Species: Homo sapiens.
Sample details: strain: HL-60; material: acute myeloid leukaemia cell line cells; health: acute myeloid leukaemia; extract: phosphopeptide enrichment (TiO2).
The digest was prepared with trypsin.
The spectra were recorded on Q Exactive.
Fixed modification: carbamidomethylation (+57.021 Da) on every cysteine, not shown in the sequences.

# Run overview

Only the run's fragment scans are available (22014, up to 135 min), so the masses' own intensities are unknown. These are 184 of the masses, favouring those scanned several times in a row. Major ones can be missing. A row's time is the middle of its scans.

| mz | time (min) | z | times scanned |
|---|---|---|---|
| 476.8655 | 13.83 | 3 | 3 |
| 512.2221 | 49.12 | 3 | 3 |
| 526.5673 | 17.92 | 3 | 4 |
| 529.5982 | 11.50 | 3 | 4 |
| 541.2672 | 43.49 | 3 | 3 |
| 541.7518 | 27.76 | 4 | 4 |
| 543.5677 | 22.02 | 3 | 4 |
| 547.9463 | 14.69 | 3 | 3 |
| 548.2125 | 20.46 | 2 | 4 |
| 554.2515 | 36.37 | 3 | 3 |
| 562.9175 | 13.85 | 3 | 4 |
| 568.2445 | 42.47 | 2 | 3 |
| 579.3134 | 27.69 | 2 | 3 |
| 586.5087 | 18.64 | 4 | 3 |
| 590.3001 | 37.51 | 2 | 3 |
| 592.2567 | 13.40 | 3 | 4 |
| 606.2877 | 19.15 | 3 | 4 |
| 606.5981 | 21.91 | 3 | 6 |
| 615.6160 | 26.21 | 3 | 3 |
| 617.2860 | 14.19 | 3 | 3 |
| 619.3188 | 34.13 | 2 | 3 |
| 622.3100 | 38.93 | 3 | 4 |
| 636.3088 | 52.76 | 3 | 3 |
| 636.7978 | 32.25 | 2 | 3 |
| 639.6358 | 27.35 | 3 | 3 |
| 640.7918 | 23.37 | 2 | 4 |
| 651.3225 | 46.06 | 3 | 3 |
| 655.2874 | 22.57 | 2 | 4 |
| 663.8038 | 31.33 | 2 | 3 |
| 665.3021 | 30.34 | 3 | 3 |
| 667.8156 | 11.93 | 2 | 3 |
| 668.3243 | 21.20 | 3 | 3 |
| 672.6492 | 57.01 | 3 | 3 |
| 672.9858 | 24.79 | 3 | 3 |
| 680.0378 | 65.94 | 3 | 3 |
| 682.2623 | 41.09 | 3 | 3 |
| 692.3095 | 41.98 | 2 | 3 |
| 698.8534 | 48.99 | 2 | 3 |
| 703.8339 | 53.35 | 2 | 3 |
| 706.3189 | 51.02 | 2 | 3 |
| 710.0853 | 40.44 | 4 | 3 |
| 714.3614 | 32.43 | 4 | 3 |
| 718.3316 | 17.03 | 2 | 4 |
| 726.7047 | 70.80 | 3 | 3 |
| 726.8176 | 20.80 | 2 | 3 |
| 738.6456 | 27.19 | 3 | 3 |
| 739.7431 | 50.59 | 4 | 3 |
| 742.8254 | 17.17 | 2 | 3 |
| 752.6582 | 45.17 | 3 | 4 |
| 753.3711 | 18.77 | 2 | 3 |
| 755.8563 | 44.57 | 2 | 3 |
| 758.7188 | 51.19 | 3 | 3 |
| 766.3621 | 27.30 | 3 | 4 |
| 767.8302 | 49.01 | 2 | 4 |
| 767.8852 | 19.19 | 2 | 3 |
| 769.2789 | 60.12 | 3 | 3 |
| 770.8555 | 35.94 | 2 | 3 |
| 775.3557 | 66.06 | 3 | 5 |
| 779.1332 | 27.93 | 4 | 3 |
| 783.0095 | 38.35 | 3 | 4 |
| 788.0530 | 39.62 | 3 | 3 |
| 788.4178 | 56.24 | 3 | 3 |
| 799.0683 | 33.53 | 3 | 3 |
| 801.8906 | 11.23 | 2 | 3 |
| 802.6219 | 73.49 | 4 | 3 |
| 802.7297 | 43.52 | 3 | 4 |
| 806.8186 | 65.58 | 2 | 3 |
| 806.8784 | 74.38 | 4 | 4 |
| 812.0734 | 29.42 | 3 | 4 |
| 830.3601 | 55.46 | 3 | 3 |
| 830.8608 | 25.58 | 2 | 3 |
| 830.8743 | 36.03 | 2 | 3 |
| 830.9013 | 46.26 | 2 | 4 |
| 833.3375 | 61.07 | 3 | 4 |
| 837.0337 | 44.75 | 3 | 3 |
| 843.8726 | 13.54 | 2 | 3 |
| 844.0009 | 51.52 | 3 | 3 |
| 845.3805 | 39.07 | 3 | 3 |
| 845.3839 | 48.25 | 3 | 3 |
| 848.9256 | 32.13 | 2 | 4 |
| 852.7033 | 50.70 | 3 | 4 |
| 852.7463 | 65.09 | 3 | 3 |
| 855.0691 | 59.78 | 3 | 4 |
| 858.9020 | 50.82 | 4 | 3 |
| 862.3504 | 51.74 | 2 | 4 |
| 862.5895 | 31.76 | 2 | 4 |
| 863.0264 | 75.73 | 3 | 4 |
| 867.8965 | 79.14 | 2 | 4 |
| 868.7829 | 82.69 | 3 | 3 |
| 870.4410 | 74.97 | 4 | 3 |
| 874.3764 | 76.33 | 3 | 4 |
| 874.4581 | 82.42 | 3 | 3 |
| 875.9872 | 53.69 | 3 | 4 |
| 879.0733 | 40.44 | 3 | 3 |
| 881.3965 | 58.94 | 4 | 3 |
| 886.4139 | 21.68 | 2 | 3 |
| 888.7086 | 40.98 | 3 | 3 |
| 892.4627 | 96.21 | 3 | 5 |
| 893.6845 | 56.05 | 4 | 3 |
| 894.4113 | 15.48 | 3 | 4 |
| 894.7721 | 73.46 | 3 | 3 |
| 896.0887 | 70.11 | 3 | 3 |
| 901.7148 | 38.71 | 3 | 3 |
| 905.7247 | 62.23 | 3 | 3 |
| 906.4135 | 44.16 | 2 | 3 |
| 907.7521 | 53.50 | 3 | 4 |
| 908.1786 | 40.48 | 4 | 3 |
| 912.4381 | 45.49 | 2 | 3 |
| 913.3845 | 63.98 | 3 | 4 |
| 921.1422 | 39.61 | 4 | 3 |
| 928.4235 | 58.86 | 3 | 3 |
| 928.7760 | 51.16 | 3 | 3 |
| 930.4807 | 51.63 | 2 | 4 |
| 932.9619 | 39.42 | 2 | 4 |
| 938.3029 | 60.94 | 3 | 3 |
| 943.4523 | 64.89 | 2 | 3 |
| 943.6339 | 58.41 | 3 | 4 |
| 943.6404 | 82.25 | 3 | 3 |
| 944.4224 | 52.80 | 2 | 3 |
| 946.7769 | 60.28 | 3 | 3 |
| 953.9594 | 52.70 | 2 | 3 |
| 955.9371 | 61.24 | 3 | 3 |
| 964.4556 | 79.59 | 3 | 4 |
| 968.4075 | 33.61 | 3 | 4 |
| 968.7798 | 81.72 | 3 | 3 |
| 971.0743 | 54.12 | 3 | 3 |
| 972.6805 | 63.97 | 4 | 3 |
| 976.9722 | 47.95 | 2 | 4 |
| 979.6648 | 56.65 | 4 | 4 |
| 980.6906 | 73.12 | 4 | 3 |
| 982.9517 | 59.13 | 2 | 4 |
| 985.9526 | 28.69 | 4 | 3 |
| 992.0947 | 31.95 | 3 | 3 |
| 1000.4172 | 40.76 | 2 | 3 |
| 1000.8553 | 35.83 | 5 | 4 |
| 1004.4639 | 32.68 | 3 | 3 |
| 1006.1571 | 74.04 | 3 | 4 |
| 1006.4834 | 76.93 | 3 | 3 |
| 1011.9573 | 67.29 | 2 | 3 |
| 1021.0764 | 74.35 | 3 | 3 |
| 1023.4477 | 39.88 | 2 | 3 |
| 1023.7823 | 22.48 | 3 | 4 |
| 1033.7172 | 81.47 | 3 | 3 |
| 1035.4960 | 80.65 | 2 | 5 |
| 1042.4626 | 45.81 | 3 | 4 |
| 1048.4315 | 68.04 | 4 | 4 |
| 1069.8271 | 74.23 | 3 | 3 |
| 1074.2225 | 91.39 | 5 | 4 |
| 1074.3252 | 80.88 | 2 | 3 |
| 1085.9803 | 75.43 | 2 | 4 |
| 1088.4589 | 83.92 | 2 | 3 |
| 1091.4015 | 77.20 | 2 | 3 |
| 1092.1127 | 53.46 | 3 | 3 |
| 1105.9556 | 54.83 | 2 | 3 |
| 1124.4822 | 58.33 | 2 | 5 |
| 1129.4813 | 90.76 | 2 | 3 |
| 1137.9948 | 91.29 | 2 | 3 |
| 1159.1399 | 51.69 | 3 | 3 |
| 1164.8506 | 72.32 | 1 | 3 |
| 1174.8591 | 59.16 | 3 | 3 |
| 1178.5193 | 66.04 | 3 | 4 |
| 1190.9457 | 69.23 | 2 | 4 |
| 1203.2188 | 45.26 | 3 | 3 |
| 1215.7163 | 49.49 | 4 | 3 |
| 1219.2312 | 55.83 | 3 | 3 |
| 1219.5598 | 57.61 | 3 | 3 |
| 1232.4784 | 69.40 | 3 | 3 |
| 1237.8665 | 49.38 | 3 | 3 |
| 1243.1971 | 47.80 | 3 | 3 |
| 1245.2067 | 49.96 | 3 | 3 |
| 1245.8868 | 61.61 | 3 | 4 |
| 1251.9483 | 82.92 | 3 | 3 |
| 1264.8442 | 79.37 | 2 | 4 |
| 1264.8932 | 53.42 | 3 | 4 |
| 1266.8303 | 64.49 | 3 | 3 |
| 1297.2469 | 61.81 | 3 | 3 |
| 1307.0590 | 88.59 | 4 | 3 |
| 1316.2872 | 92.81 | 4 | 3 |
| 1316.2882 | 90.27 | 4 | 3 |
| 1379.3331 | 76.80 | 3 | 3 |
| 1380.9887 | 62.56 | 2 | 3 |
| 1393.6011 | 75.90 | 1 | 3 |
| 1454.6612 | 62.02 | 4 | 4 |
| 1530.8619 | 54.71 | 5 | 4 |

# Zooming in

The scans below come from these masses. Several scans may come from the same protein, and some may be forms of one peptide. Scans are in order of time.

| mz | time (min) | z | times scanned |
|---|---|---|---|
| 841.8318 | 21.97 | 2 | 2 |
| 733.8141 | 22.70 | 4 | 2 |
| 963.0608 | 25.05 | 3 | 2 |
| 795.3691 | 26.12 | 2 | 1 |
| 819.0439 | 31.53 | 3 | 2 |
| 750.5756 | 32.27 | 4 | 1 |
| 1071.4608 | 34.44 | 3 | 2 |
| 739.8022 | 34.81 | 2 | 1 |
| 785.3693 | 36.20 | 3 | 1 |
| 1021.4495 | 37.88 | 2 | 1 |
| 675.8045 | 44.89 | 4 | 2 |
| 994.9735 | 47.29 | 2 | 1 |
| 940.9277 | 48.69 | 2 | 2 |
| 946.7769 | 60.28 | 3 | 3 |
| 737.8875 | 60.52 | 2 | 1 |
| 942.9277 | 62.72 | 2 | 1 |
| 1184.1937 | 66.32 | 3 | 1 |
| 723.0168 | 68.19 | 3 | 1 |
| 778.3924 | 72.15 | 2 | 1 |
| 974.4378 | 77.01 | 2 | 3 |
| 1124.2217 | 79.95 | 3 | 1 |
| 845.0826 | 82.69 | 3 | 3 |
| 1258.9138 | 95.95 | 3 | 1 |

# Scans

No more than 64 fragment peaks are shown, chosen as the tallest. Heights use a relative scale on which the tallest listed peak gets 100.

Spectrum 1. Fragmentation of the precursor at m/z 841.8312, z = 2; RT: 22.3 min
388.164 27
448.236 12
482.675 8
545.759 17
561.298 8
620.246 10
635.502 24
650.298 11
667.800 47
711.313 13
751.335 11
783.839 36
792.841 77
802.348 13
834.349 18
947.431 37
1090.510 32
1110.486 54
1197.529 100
Annotation:
448.236  y4
650.298  y6 +SD
388.164  b3 +YSH
751.335  b6 +SYL
834.349  y8-H3PO4
947.431  y9-H3PO4
1110.486  y10-H3PO4
1197.529  y11-H3PO4
667.800  y12-H3PO4++
711.313  y13-H3PO4++
620.246  b5-H2O
792.841  precursor-H3PO4++
Suggested sequence: YSHSYLS[Phospho]DSDTEAK
Probability correct: 90%
Not ruled out: YSHSYLSDS[Phospho]DTEAK (prob. 5%)
Same sequence; the site is what is uncertain.
From: Unconventional myosin-XVIIIa (MYO18A, Q92614)

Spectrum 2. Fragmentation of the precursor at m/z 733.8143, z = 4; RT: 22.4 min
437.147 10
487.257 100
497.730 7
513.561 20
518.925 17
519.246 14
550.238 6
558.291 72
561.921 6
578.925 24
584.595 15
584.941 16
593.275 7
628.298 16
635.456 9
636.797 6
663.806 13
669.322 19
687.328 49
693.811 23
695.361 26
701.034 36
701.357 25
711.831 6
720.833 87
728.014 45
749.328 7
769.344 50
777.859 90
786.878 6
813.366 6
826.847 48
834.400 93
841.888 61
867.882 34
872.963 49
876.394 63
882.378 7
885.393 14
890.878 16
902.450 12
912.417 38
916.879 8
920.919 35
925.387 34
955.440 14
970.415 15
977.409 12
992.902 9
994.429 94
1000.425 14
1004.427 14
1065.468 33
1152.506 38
Annotation:
487.257  y4
558.291  y5 +A
687.328  y6 +E
834.400  y7 +F
994.429  y8 +C
1065.468  y9 +A
1152.506  y10 +S
1000.425  b8
513.561  b13+++
826.847  b14++ +N
890.878  b15++ +Q
669.322  y6-H2O
977.409  y8-NH3
902.450  b8-H3PO4
628.298  b11-H3PO4++
663.806  b12-H3PO4++
720.833  b13-H3PO4++
777.859  b14-H3PO4++
841.888  b15-H3PO4++
885.393  b16-H3PO4++
925.387  b16-H2O++
920.919  b17-H3PO4++
437.147  int(CFE)
Suggested sequence: S[Phospho]VEDVRPHHTDANNQSACFEAPDQK
Probability correct: 85%
Not ruled out: SVEDVRPHHT[Phospho]DANNQSACFEAPDQK (prob. 10%)
Same sequence; the site is what is uncertain.
From: Protein PRRC2C (PRRC2C, Q9Y520)

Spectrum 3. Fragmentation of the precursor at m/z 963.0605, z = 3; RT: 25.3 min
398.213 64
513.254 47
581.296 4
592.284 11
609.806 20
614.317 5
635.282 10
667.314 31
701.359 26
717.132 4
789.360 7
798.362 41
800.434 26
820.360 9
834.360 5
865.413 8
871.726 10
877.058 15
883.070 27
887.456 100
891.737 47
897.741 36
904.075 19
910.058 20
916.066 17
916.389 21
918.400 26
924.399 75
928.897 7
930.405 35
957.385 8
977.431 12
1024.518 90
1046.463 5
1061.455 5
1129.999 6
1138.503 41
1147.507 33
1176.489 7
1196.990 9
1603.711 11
Annotation:
614.317  y6
701.359  y7 +S
800.434  y8 +V
887.456  y9 +S
1024.518  y10 +H
581.296  y11++ +H
609.806  y12++ +G
667.314  y13++ +D
798.362  y15++ +FD
977.431  y19++
789.360  y15-H2O++
1147.507  y23-H3PO4++
398.213  b4-H3PO4
930.405  precursor-H3PO4+++
957.385  precursor-NH3+++
Suggested sequence: RATS[Phospho]PSSS[Phospho]VSGDFDDGHHSVSTPGPSR
Probability correct: 30%
Not ruled out: RATS[Phospho]PSS[Phospho]SVSGDFDDGHHSVSTPGPSR (prob. 20%); RATS[Phospho]PS[Phospho]SSVSGDFDDGHHSVSTPGPSR (prob. 20%); RATS[Phospho]PSSSVS[Phospho]GDFDDGHHSVSTPGPSR (prob. 15%); something unlisted (prob. 15%)
Same sequence; the site is what is uncertain.
From: Protein polybromo-1 (PBRM1, Q86U86)

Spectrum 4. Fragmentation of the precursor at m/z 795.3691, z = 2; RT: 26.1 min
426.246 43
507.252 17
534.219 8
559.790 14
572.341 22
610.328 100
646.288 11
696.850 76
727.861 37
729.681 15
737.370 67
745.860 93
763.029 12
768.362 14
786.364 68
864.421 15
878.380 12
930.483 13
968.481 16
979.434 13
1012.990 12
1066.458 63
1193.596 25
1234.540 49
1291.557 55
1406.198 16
Annotation:
426.246  y4
610.328  y6 +PS
878.380  y8 +TS[Phospho]
979.434  y9 +T
1066.458  y10 +S
1234.540  y12 +PA
1291.557  y13 +G
646.288  y13++
968.481  y10-H3PO4
1193.596  y13-H3PO4
507.252  b6-NH3
786.364  precursor-H2O++
Suggested sequence: QGLGPASTTS[Phospho]PSPGPR
Probability correct: 80%
Not ruled out: QGLGPASTT[Phospho]SPSPGPR (prob. 5%)
Same sequence; the site is what is uncertain.
From: Rho GTPase-activating protein 4 (ARHGAP4, P98171)

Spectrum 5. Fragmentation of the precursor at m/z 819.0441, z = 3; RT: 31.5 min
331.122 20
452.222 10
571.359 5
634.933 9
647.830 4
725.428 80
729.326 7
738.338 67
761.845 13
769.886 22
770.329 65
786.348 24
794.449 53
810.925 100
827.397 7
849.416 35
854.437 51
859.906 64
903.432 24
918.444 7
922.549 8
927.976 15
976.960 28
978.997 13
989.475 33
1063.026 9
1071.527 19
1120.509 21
Annotation:
571.359  y5
725.428  y7 +PG
859.906  y16++
903.432  y17++ +S
976.960  y18++ +F
1120.509  y21++ +DAT
331.122  b3 +SQD
794.449  y8-H3PO4
922.549  y9-H3PO4
810.925  y16-H3PO4++
854.437  y17-H3PO4++
927.976  y18-H3PO4++
1071.527  y21-H3PO4++
Suggested sequence: SQDATFSPGSEQAEKS[Phospho]PGPIVSR
Probability correct: 90%
From: Zinc finger C3HC-type protein 1 (ZC3HC1, Q86WB0)

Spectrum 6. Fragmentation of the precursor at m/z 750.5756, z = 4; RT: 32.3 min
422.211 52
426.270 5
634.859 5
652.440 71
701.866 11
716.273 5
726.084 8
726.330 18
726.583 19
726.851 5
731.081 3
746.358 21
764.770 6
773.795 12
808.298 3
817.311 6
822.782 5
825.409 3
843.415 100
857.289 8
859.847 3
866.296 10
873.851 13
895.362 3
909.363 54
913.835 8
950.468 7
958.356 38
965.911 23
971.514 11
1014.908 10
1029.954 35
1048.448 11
Annotation:
746.358  y6
843.415  y7 +P
422.211  y7++
971.514  y8 +K
634.859  y11++ +LAI
822.782  b13++
866.296  b14++ +S
958.356  b16++ +LA
1014.908  b17++ +I
825.409  y7-H2O
716.273  b12-H3PO4++
773.795  b13-H3PO4++
817.311  b14-H3PO4++
857.289  b14-H2O++
873.851  b15-H3PO4++
913.835  b15-H2O++
909.363  b16-H3PO4++
965.911  b17-H3PO4++
1029.954  b18-H3PO4++
726.084  precursor-H3PO4++++
726.330  precursor-H3PO4++++ M+1
726.583  precursor-H3PO4++++ M+2
Suggested sequence: REDS[Phospho]MEDRGEEDDSLAIKPPQQMSR
Probability correct: 90%
From: Cyclin-dependent kinase 11A (CDK11A, Q9UQ88) (or a close relative)

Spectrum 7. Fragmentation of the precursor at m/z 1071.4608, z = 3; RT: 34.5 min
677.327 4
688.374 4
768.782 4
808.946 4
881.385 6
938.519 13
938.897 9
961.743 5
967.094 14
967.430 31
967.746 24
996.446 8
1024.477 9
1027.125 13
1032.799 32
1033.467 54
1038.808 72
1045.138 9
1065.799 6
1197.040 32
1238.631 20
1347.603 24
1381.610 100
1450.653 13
Annotation:
688.374  y6
938.519  y8 +LH
1238.631  y12
677.327  y13++ +D
1024.477  y18++
1197.040  y21++ +SEE
1450.653  y14-H2O
1381.610  y25-H3PO4++
881.385  b15-H3PO4++
938.897  b16-H3PO4++
1038.808  precursor-H3PO4+++
1065.799  precursor-NH3+++
Suggested sequence: KSHS[Phospho]ANDSEEFFREDDGGADLHNATNLR
Probability correct: 60%
Not ruled out: KS[Phospho]HSANDSEEFFREDDGGADLHNATNLR (prob. 25%); something unlisted (prob. 15%)
Same sequence; the site is what is uncertain.
From: Uncharacterized protein KIAA0930 (KIAA0930, Q6ICG6)

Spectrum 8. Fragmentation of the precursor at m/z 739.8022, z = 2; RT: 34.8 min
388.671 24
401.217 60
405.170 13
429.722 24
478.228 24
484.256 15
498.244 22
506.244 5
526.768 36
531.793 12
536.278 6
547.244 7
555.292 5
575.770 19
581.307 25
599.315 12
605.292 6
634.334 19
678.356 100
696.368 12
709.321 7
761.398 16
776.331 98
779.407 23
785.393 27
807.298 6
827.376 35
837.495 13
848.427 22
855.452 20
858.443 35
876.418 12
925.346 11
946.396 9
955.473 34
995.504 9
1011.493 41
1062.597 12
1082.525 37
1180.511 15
Annotation:
401.217  y3 +PER
776.331  y6 +PPT[Phospho]
388.671  y6++
484.256  y4-H3PO4
581.307  y5-H3PO4
678.356  y6-H3PO4
779.407  y7-H3PO4
946.396  y8-H3PO4
547.244  y9-H3PO4++
1180.511  y10-H3PO4
605.292  b6-H3PO4
Suggested sequence: VTSFS[Phospho]TPPT[Phospho]PER
Probability correct: 70%
Not ruled out: VTS[Phospho]FSTPPT[Phospho]PER (prob. 20%)
Same sequence; the site is what is uncertain.
From: Uncharacterized protein KIAA0930 (KIAA0930, Q6ICG6)

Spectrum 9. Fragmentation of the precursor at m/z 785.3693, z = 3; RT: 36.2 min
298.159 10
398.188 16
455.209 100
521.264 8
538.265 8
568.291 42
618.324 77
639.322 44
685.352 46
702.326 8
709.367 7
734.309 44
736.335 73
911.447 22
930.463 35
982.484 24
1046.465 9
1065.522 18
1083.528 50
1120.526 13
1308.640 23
Annotation:
734.309  y7
1120.526  y21++
685.352  b6
911.447  b8 +PE
982.484  b9 +A
1083.528  b10 +T
1308.640  b12 +PQ
1065.522  b10-H2O
538.265  int(PQPSQ)
Suggested sequence: NKIEEAPEATPQPSQPGPSS[Phospho]PI
Probability correct: 70%
Not ruled out: NKIEEAPEATPQPSQPGPS[Phospho]SPI (prob. 15%)
Same sequence; the site is what is uncertain.
From: SWI/SNF-related matrix-associated actin-dependent regulator of chromatin subfamily A containing DEAD/H box 1 (SMARCAD1, Q9H4L7)

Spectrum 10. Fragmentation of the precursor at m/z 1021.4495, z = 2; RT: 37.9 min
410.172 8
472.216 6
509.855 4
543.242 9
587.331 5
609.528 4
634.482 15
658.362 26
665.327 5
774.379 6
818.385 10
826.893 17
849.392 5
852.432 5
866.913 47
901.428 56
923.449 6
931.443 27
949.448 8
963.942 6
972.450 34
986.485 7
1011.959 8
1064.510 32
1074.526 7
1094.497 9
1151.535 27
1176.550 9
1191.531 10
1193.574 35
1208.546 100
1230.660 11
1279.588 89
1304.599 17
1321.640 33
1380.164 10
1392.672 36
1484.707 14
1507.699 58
Annotation:
472.216  y3 +CHR
543.242  y4 +A
931.443  y8
1094.497  y9 +Y
1151.535  y10 +G
1208.546  y11 +G
1279.588  y12 +A
1392.672  y13 +L
1507.699  y14 +D
818.385  y15++ +Q
866.913  y16++ +P
1191.531  y11-NH3
901.428  y17-H3PO4++
665.327  b7-H3PO4
972.450  precursor-H3PO4++
Suggested sequence: AAS[Phospho]PQDLAGGYTSSLACHR
Probability correct: 90%
From: CDK-activating kinase assembly factor MAT1 (MNAT1, P51948)

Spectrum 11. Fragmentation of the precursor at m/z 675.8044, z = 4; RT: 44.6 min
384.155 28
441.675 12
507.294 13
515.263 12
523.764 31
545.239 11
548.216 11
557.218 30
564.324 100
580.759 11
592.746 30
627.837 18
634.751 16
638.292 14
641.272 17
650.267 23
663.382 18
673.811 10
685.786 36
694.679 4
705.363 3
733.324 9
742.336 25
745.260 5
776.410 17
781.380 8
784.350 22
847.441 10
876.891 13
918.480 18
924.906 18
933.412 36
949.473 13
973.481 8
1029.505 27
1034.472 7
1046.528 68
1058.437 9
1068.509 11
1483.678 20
Annotation:
638.292  b6
949.473  b9 +TLP
1046.528  b10 +P
523.764  b10++
933.412  y8-H2O
634.751  y11-H2O++
1058.437  y19-H2O++
1029.505  b10-NH3
515.263  b10-NH3++
1483.678  b14-H3PO4
742.336  b14-H3PO4++
Suggested sequence: SADHRATLPPAHCS[Phospho]PAAKPPAT[Phospho]MR
Probability correct: 55%
Not ruled out: something unlisted (prob. 45%)
From: A disintegrin and metalloproteinase with thrombospondin motifs 10 (ADAMTS10, Q9H324), if the peptide is right

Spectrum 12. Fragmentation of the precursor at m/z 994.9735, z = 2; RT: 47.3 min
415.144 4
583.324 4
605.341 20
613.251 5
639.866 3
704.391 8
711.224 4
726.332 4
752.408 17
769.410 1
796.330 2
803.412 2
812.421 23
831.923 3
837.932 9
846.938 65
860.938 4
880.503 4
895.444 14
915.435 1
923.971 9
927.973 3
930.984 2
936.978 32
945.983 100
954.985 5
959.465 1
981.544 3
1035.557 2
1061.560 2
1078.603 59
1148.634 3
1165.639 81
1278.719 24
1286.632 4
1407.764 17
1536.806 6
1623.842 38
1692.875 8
Annotation:
605.341  y5
752.408  y6 +F
880.503  y7 +K
981.544  y8 +T
1078.603  y9 +P
1165.639  y10 +S
583.324  y10++
1278.719  y11 +I
639.866  y11++
1407.764  y12 +E
704.391  y12++
1536.806  y13 +E
1623.842  y14 +S
812.421  y14++
711.224  b6
803.412  y14-H2O++
1692.875  y15-H3PO4
846.938  y15-H3PO4++
613.251  b6-H3PO4
726.332  b7-H3PO4
1286.632  b12-H3PO4
945.983  precursor-H3PO4++
Suggested sequence: TPS[Phospho]SEEISPTKFPGLYR
Probability correct: 75%
Not ruled out: TPSS[Phospho]EEISPTKFPGLYR (prob. 15%); T[Phospho]PSSEEISPTKFPGLYR (prob. 10%)
Same sequence; the site is what is uncertain.
From: RalA-binding protein 1 (RALBP1, Q15311)

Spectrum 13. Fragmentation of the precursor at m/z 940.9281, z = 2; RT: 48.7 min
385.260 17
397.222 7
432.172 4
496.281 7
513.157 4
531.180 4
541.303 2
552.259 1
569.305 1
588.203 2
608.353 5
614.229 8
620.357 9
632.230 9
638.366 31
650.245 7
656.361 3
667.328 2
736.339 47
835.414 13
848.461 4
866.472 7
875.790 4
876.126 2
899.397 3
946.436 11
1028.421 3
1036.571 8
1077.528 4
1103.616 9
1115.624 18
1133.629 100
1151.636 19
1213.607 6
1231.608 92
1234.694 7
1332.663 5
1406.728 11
Annotation:
385.260  y3 +PLR
552.259  y4 +S[Phospho]
736.339  y6 +PS
835.414  y7 +V
1077.528  y9 +LE
1231.608  y11 +PG
1332.663  y12 +T
650.245  b7
541.303  y5-H3PO4
638.366  y6-H3PO4
866.472  y8-H3PO4
946.436  y8-H2O
1036.571  y10-H3PO4
1133.629  y11-H3PO4
1213.607  y11-H2O
1234.694  y12-H3PO4
1406.728  y14-H3PO4
531.180  b6-H2O
632.230  b7-H2O
899.397  b10-H2O
1028.421  b11-H2O
496.281  int(PGLEV)
Suggested sequence: SMGTGDTPGLEVPSS[Phospho]PLR
Probability correct: 95%
From: Zinc finger C3HC-type protein 1 (ZC3HC1, Q86WB0)

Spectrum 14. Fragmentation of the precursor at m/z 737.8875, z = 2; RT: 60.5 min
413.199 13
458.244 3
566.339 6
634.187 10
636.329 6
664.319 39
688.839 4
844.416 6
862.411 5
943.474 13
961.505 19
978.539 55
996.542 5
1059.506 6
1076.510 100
Annotation:
664.319  b5
862.411  b7 +PT
961.505  b8 +V
1076.510  b9 +D
566.339  b5-H3PO4
844.416  b7-H2O
943.474  b8-H2O
978.539  b9-H3PO4
1059.506  b9-NH3
Suggested sequence: RLS[Phospho]NLPTVDPIAV
Probability correct: 85%
Not ruled out: something unlisted (prob. 15%)
From: Protein polybromo-1 (PBRM1, Q86U86)

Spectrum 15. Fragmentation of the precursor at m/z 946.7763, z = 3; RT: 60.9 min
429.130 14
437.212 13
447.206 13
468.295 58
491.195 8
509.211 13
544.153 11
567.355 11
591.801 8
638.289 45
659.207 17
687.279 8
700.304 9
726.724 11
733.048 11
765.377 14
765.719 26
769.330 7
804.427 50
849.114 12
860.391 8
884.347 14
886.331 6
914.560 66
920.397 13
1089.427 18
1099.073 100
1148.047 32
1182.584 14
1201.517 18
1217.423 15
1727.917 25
Annotation:
468.295  y4
567.355  y5 +V
914.560  y8 +PLH
804.427  y15++
687.279  int(PPES[Phospho]PV)
Suggested sequence: ISYT[Phospho]PPES[Phospho]PVPSYASSTPLHVPVPR
Probability correct: 25%
Not ruled out: IS[Phospho]YTPPES[Phospho]PVPSYASSTPLHVPVPR (prob. 10%); something unlisted (prob. 65%)
Same sequence; the site is what is uncertain.
From: Transcription factor ETV6 (ETV6, P41212), if the peptide is right

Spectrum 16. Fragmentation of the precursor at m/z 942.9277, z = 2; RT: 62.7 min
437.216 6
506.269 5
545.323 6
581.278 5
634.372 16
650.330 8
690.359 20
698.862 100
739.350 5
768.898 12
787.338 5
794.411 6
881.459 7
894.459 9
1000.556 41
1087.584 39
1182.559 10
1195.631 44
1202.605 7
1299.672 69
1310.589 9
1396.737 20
Annotation:
506.269  y4
1000.556  y9
1087.584  y10 +S
1202.605  y11 +D
1299.672  y12 +P
650.330  y12++
1396.737  y13 +P
698.862  y13++
690.359  y13-NH3++
768.898  y15-H3PO4++
787.338  b8-H3PO4
Suggested sequence: SYGT[Phospho]PPDSPGNLLSFPR
Probability correct: 65%
Not ruled out: S[Phospho]YGTPPDSPGNLLSFPR (prob. 15%); SY[Phospho]GTPPDSPGNLLSFPR (prob. 10%)
Same sequence; the site is what is uncertain.
From: Phosphatidylinositol 5-phosphate 4-kinase type-2 beta (PIP4K2B, P78356)

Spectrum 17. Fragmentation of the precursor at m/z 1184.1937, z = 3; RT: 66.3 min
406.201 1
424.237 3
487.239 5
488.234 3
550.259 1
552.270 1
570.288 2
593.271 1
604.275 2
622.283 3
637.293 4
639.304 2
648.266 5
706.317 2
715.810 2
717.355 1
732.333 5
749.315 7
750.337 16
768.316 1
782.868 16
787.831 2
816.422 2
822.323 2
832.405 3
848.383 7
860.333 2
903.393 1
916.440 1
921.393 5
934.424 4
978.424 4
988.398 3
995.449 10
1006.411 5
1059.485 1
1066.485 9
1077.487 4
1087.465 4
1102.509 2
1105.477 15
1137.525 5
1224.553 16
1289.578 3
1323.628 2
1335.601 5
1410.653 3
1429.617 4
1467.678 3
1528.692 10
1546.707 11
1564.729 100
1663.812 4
Annotation:
487.239  y8++
1102.509  y9 +E
1059.485  b18++
1224.553  b21++ +CVA
787.831  y13-H2O++
1410.653  b12-H2O
706.317  b12-NH3++
1467.678  b13-H2O
Suggested sequence: QLRAS[Phospho]HLGNELEGTEELCCVAELDNPMQQK with an M+1 precursor
Probability correct: 40%
Not ruled out: QLRASHLGNELEGT[Phospho]EELCCVAELDNPMQQK with an M+1 precursor (prob. 5%); IGWSLDSCSTQLGEEPFSYGYGGT[Phospho]GKKSTNSR with an M+1 precursor (prob. 5%); something unlisted (prob. 50%)
From: Phospholipid transfer protein C2CD2L (C2CD2L, O14523), if the peptide is right

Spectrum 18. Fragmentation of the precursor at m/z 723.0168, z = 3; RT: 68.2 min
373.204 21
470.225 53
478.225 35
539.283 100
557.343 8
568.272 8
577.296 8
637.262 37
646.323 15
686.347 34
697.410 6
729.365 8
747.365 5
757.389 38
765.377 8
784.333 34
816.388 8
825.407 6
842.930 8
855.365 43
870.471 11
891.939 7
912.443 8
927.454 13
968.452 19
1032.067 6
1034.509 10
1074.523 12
Annotation:
373.204  y3 +PEK
637.262  y5 +PS[Phospho]
784.333  y6 +F
855.365  y7 +A
968.452  y8 +L
891.939  y16++
765.377  b8
539.283  y5-H3PO4
686.347  y6-H3PO4
757.389  y7-H3PO4
870.471  y8-H3PO4
842.930  y16-H3PO4++
747.365  b8-H2O
1034.509  b11-H2O
470.225  int(PADVS)
577.296  int(PPPADV)
Suggested sequence: LSSPPPADVSTFLAFPS[Phospho]PEK
Probability correct: 90%
From: Ran GTPase-activating protein 1 (RANGAP1, P46060)

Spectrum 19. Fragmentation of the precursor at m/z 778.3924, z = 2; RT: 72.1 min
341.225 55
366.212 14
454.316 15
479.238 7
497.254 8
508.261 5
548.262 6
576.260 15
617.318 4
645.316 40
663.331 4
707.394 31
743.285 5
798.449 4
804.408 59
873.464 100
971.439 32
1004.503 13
Annotation:
366.212  y3 +HPL
497.254  y4 +M
707.394  y6 +PI
971.439  y8 +PS[Phospho]
341.225  b3 +VIQ
873.464  y8-H3PO4
1004.503  y9-H3PO4
Suggested sequence: VIQLMPS[Phospho]PIMHPL
Probability correct: 99%
From: Transcription factor ETV6 (ETV6, P41212)

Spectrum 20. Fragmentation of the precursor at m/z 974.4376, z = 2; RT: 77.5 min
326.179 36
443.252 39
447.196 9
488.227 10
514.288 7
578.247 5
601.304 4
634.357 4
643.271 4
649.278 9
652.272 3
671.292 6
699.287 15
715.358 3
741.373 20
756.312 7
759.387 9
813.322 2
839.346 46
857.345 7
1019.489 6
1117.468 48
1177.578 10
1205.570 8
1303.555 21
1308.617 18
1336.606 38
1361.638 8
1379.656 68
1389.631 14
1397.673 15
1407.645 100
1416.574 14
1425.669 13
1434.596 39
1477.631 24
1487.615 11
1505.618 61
Annotation:
443.252  y4
514.288  y5 +A
699.287  b5
756.312  b6 +G
857.345  b7 +T
1117.468  b9 +PY
1303.555  b10 +W
652.272  b10++
1434.596  b11 +M
1505.618  b12 +A
488.227  b4-H3PO4
601.304  b5-H3PO4
759.387  b7-H3PO4
839.346  b7-H2O
1019.489  b9-H3PO4
1205.570  b10-H3PO4
643.271  b10-H2O++
1336.606  b11-H3PO4
1416.574  b11-H2O
1407.645  b12-H3PO4
1487.615  b12-H2O
671.292  a5
1477.631  a12
578.247  int(PYWM)
649.278  int(PYWMA)
Suggested sequence: RDS[Phospho]FIGTPYWMAPEVV
Probability correct: 99%
From: Serine/threonine-protein kinase 10 (STK10, O94804) (or a close relative)

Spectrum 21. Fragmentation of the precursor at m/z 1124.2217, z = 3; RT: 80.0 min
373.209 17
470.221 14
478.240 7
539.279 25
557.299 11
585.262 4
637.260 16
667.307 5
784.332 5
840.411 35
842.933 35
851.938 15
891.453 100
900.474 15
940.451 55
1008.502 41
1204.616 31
Against scan 18, this peptide measures about 1203.61 Da heavier. Recurring here: that scan's y3, y5 and y6.
Annotation:
373.209  y3 +PEK
637.260  y5 +PS[Phospho]
784.332  y6 +F
940.451  y17++
840.411  b8
1008.502  b10 +PA
1204.616  b12 +PV
539.279  y5-H3PO4
842.933  y16-H3PO4++
891.453  y17-H3PO4++
Suggested sequence: ILDPNTGEPAPVLSSPPPADVSTFLAFPS[Phospho]PEK
Probability correct: 90%
From: Ran GTPase-activating protein 1 (RANGAP1, P46060)

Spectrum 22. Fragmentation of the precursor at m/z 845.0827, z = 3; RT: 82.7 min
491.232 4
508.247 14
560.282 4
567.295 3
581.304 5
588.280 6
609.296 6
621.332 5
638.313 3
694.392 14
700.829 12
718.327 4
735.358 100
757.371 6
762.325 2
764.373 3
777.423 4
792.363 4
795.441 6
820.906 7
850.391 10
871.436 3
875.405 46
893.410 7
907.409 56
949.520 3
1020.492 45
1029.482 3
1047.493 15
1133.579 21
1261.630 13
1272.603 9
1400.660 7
Annotation:
491.232  y4
638.313  y5 +F
735.358  y6 +P
850.391  y7 +D
907.409  y8 +G
1020.492  y9 +L
1133.579  y10 +L
567.295  y10++
1261.630  y11 +Q
820.906  y15++
871.436  y16++ +T
588.280  b5
792.363  b7 +GF
893.410  b8 +T
1047.493  b10 +PG
1272.603  b12 +PQ
1400.660  b13 +Q
718.327  y6-NH3
694.392  b7-H3PO4
795.441  b8-H3PO4
875.405  b8-H2O
949.520  b10-H3PO4
1029.482  b10-H2O
560.282  a5
764.373  a7
508.247  int(PGPQQ)
621.332  int(PGPQQL)
Suggested sequence: IPS[Phospho]PIGFTPGPQQLLGDPFQGMR
Probability correct: 98%
From: Eukaryotic translation initiation factor 4E transporter (EIF4ENIF1, Q9NRA8)

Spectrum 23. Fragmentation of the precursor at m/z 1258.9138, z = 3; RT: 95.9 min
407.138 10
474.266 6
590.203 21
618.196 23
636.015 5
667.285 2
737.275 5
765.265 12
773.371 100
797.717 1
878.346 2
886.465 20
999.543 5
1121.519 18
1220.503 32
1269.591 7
Annotation:
474.266  y4
773.371  y7 +PSD
886.465  y8 +L
999.543  y9 +L
1269.591  y23++
1220.503  b10-NH3
Suggested sequence: CPS[Phospho]PLFLENVPSIPVEDDESQNNNLLPSDEGLR
Probability correct: 60%
Not ruled out: something unlisted (prob. 40%)
From: Interleukin-1 receptor-associated kinase 3 (IRAK3, Q9Y616), if the peptide is right

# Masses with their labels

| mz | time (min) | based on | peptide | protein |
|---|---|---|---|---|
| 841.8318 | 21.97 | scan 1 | YSHSYLS[Phospho]DSDTEAK (site uncertain) | MYO18A |
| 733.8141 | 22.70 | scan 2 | S[Phospho]VEDVRPHHTDANNQSACFEAPDQK (site uncertain) | PRRC2C |
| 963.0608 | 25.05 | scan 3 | RATS[Phospho]PSSS[Phospho]VSGDFDDGHHSVSTPGPSR (site uncertain) | PBRM1 |
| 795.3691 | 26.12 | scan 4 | QGLGPASTTS[Phospho]PSPGPR (site uncertain) | ARHGAP4 |
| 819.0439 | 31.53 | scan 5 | SQDATFSPGSEQAEKS[Phospho]PGPIVSR | ZC3HC1 |
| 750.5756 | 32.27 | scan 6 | REDS[Phospho]MEDRGEEDDSLAIKPPQQMSR | CDK11A (or a close relative) |
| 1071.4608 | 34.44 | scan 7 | KSHS[Phospho]ANDSEEFFREDDGGADLHNATNLR (site uncertain) | KIAA0930 |
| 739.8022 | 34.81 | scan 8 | VTSFS[Phospho]TPPT[Phospho]PER (site uncertain) | KIAA0930 |
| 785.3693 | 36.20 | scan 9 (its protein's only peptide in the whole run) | NKIEEAPEATPQPSQPGPSS[Phospho]PI (site uncertain) | SMARCAD1 (rests on one peptide) |
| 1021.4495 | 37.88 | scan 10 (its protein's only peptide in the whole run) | AAS[Phospho]PQDLAGGYTSSLACHR | MNAT1 (rests on one peptide) |
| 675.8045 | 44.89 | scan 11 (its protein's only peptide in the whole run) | SADHRATLPPAHCS[Phospho]PAAKPPAT[Phospho]MR (uncertain) | ADAMTS10, if the peptide is right (rests on one peptide) |
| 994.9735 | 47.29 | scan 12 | TPS[Phospho]SEEISPTKFPGLYR (site uncertain) | RALBP1 |
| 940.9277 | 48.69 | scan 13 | SMGTGDTPGLEVPSS[Phospho]PLR | ZC3HC1 |
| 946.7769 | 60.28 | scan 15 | ISYT[Phospho]PPES[Phospho]PVPSYASSTPLHVPVPR (only a guess) | ETV6, if the peptide is right |
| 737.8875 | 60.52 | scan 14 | RLS[Phospho]NLPTVDPIAV | PBRM1 |
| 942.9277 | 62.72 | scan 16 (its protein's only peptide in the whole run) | SYGT[Phospho]PPDSPGNLLSFPR (site uncertain) | PIP4K2B (rests on one peptide) |
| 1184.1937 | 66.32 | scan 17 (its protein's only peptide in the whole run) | QLRAS[Phospho]HLGNELEGTEELCCVAELDNPMQQK with an M+1 precursor (only a guess) | C2CD2L, if the peptide is right (rests on one peptide) |
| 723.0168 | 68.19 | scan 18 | LSSPPPADVSTFLAFPS[Phospho]PEK | RANGAP1 |
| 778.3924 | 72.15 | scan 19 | VIQLMPS[Phospho]PIMHPL | ETV6 |
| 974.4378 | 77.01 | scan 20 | RDS[Phospho]FIGTPYWMAPEVV | STK10 (or a close relative) |
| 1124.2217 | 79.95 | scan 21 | ILDPNTGEPAPVLSSPPPADVSTFLAFPS[Phospho]PEK | RANGAP1 |
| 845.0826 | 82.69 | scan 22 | IPS[Phospho]PIGFTPGPQQLLGDPFQGMR | EIF4ENIF1 |
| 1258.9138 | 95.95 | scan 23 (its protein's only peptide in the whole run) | CPS[Phospho]PLFLENVPSIPVEDDESQNNNLLPSDEGLR (uncertain) | IRAK3, if the peptide is right (rests on one peptide) |

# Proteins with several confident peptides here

- Scans 3 and 14: 2 peptides of Protein polybromo-1 (PBRM1, Q86U86). These scans cover residues 7-33 and 37-49 of its 1689 residues.
- Scans 5 and 13: 2 peptides of Zinc finger C3HC-type protein 1 (ZC3HC1, Q86WB0). These scans cover residues 329-351 and 381-398 of its 502 residues.
- Scans 7 and 8: 2 peptides of Uncharacterized protein KIAA0930 (KIAA0930, Q6ICG6). These scans cover residues 285-296 and 321-348 of its 404 residues.
- Scans 18 and 21: 2 peptides of Ran GTPase-activating protein 1 (RANGAP1, P46060). These scans cover residues 414-445 of its 587 residues.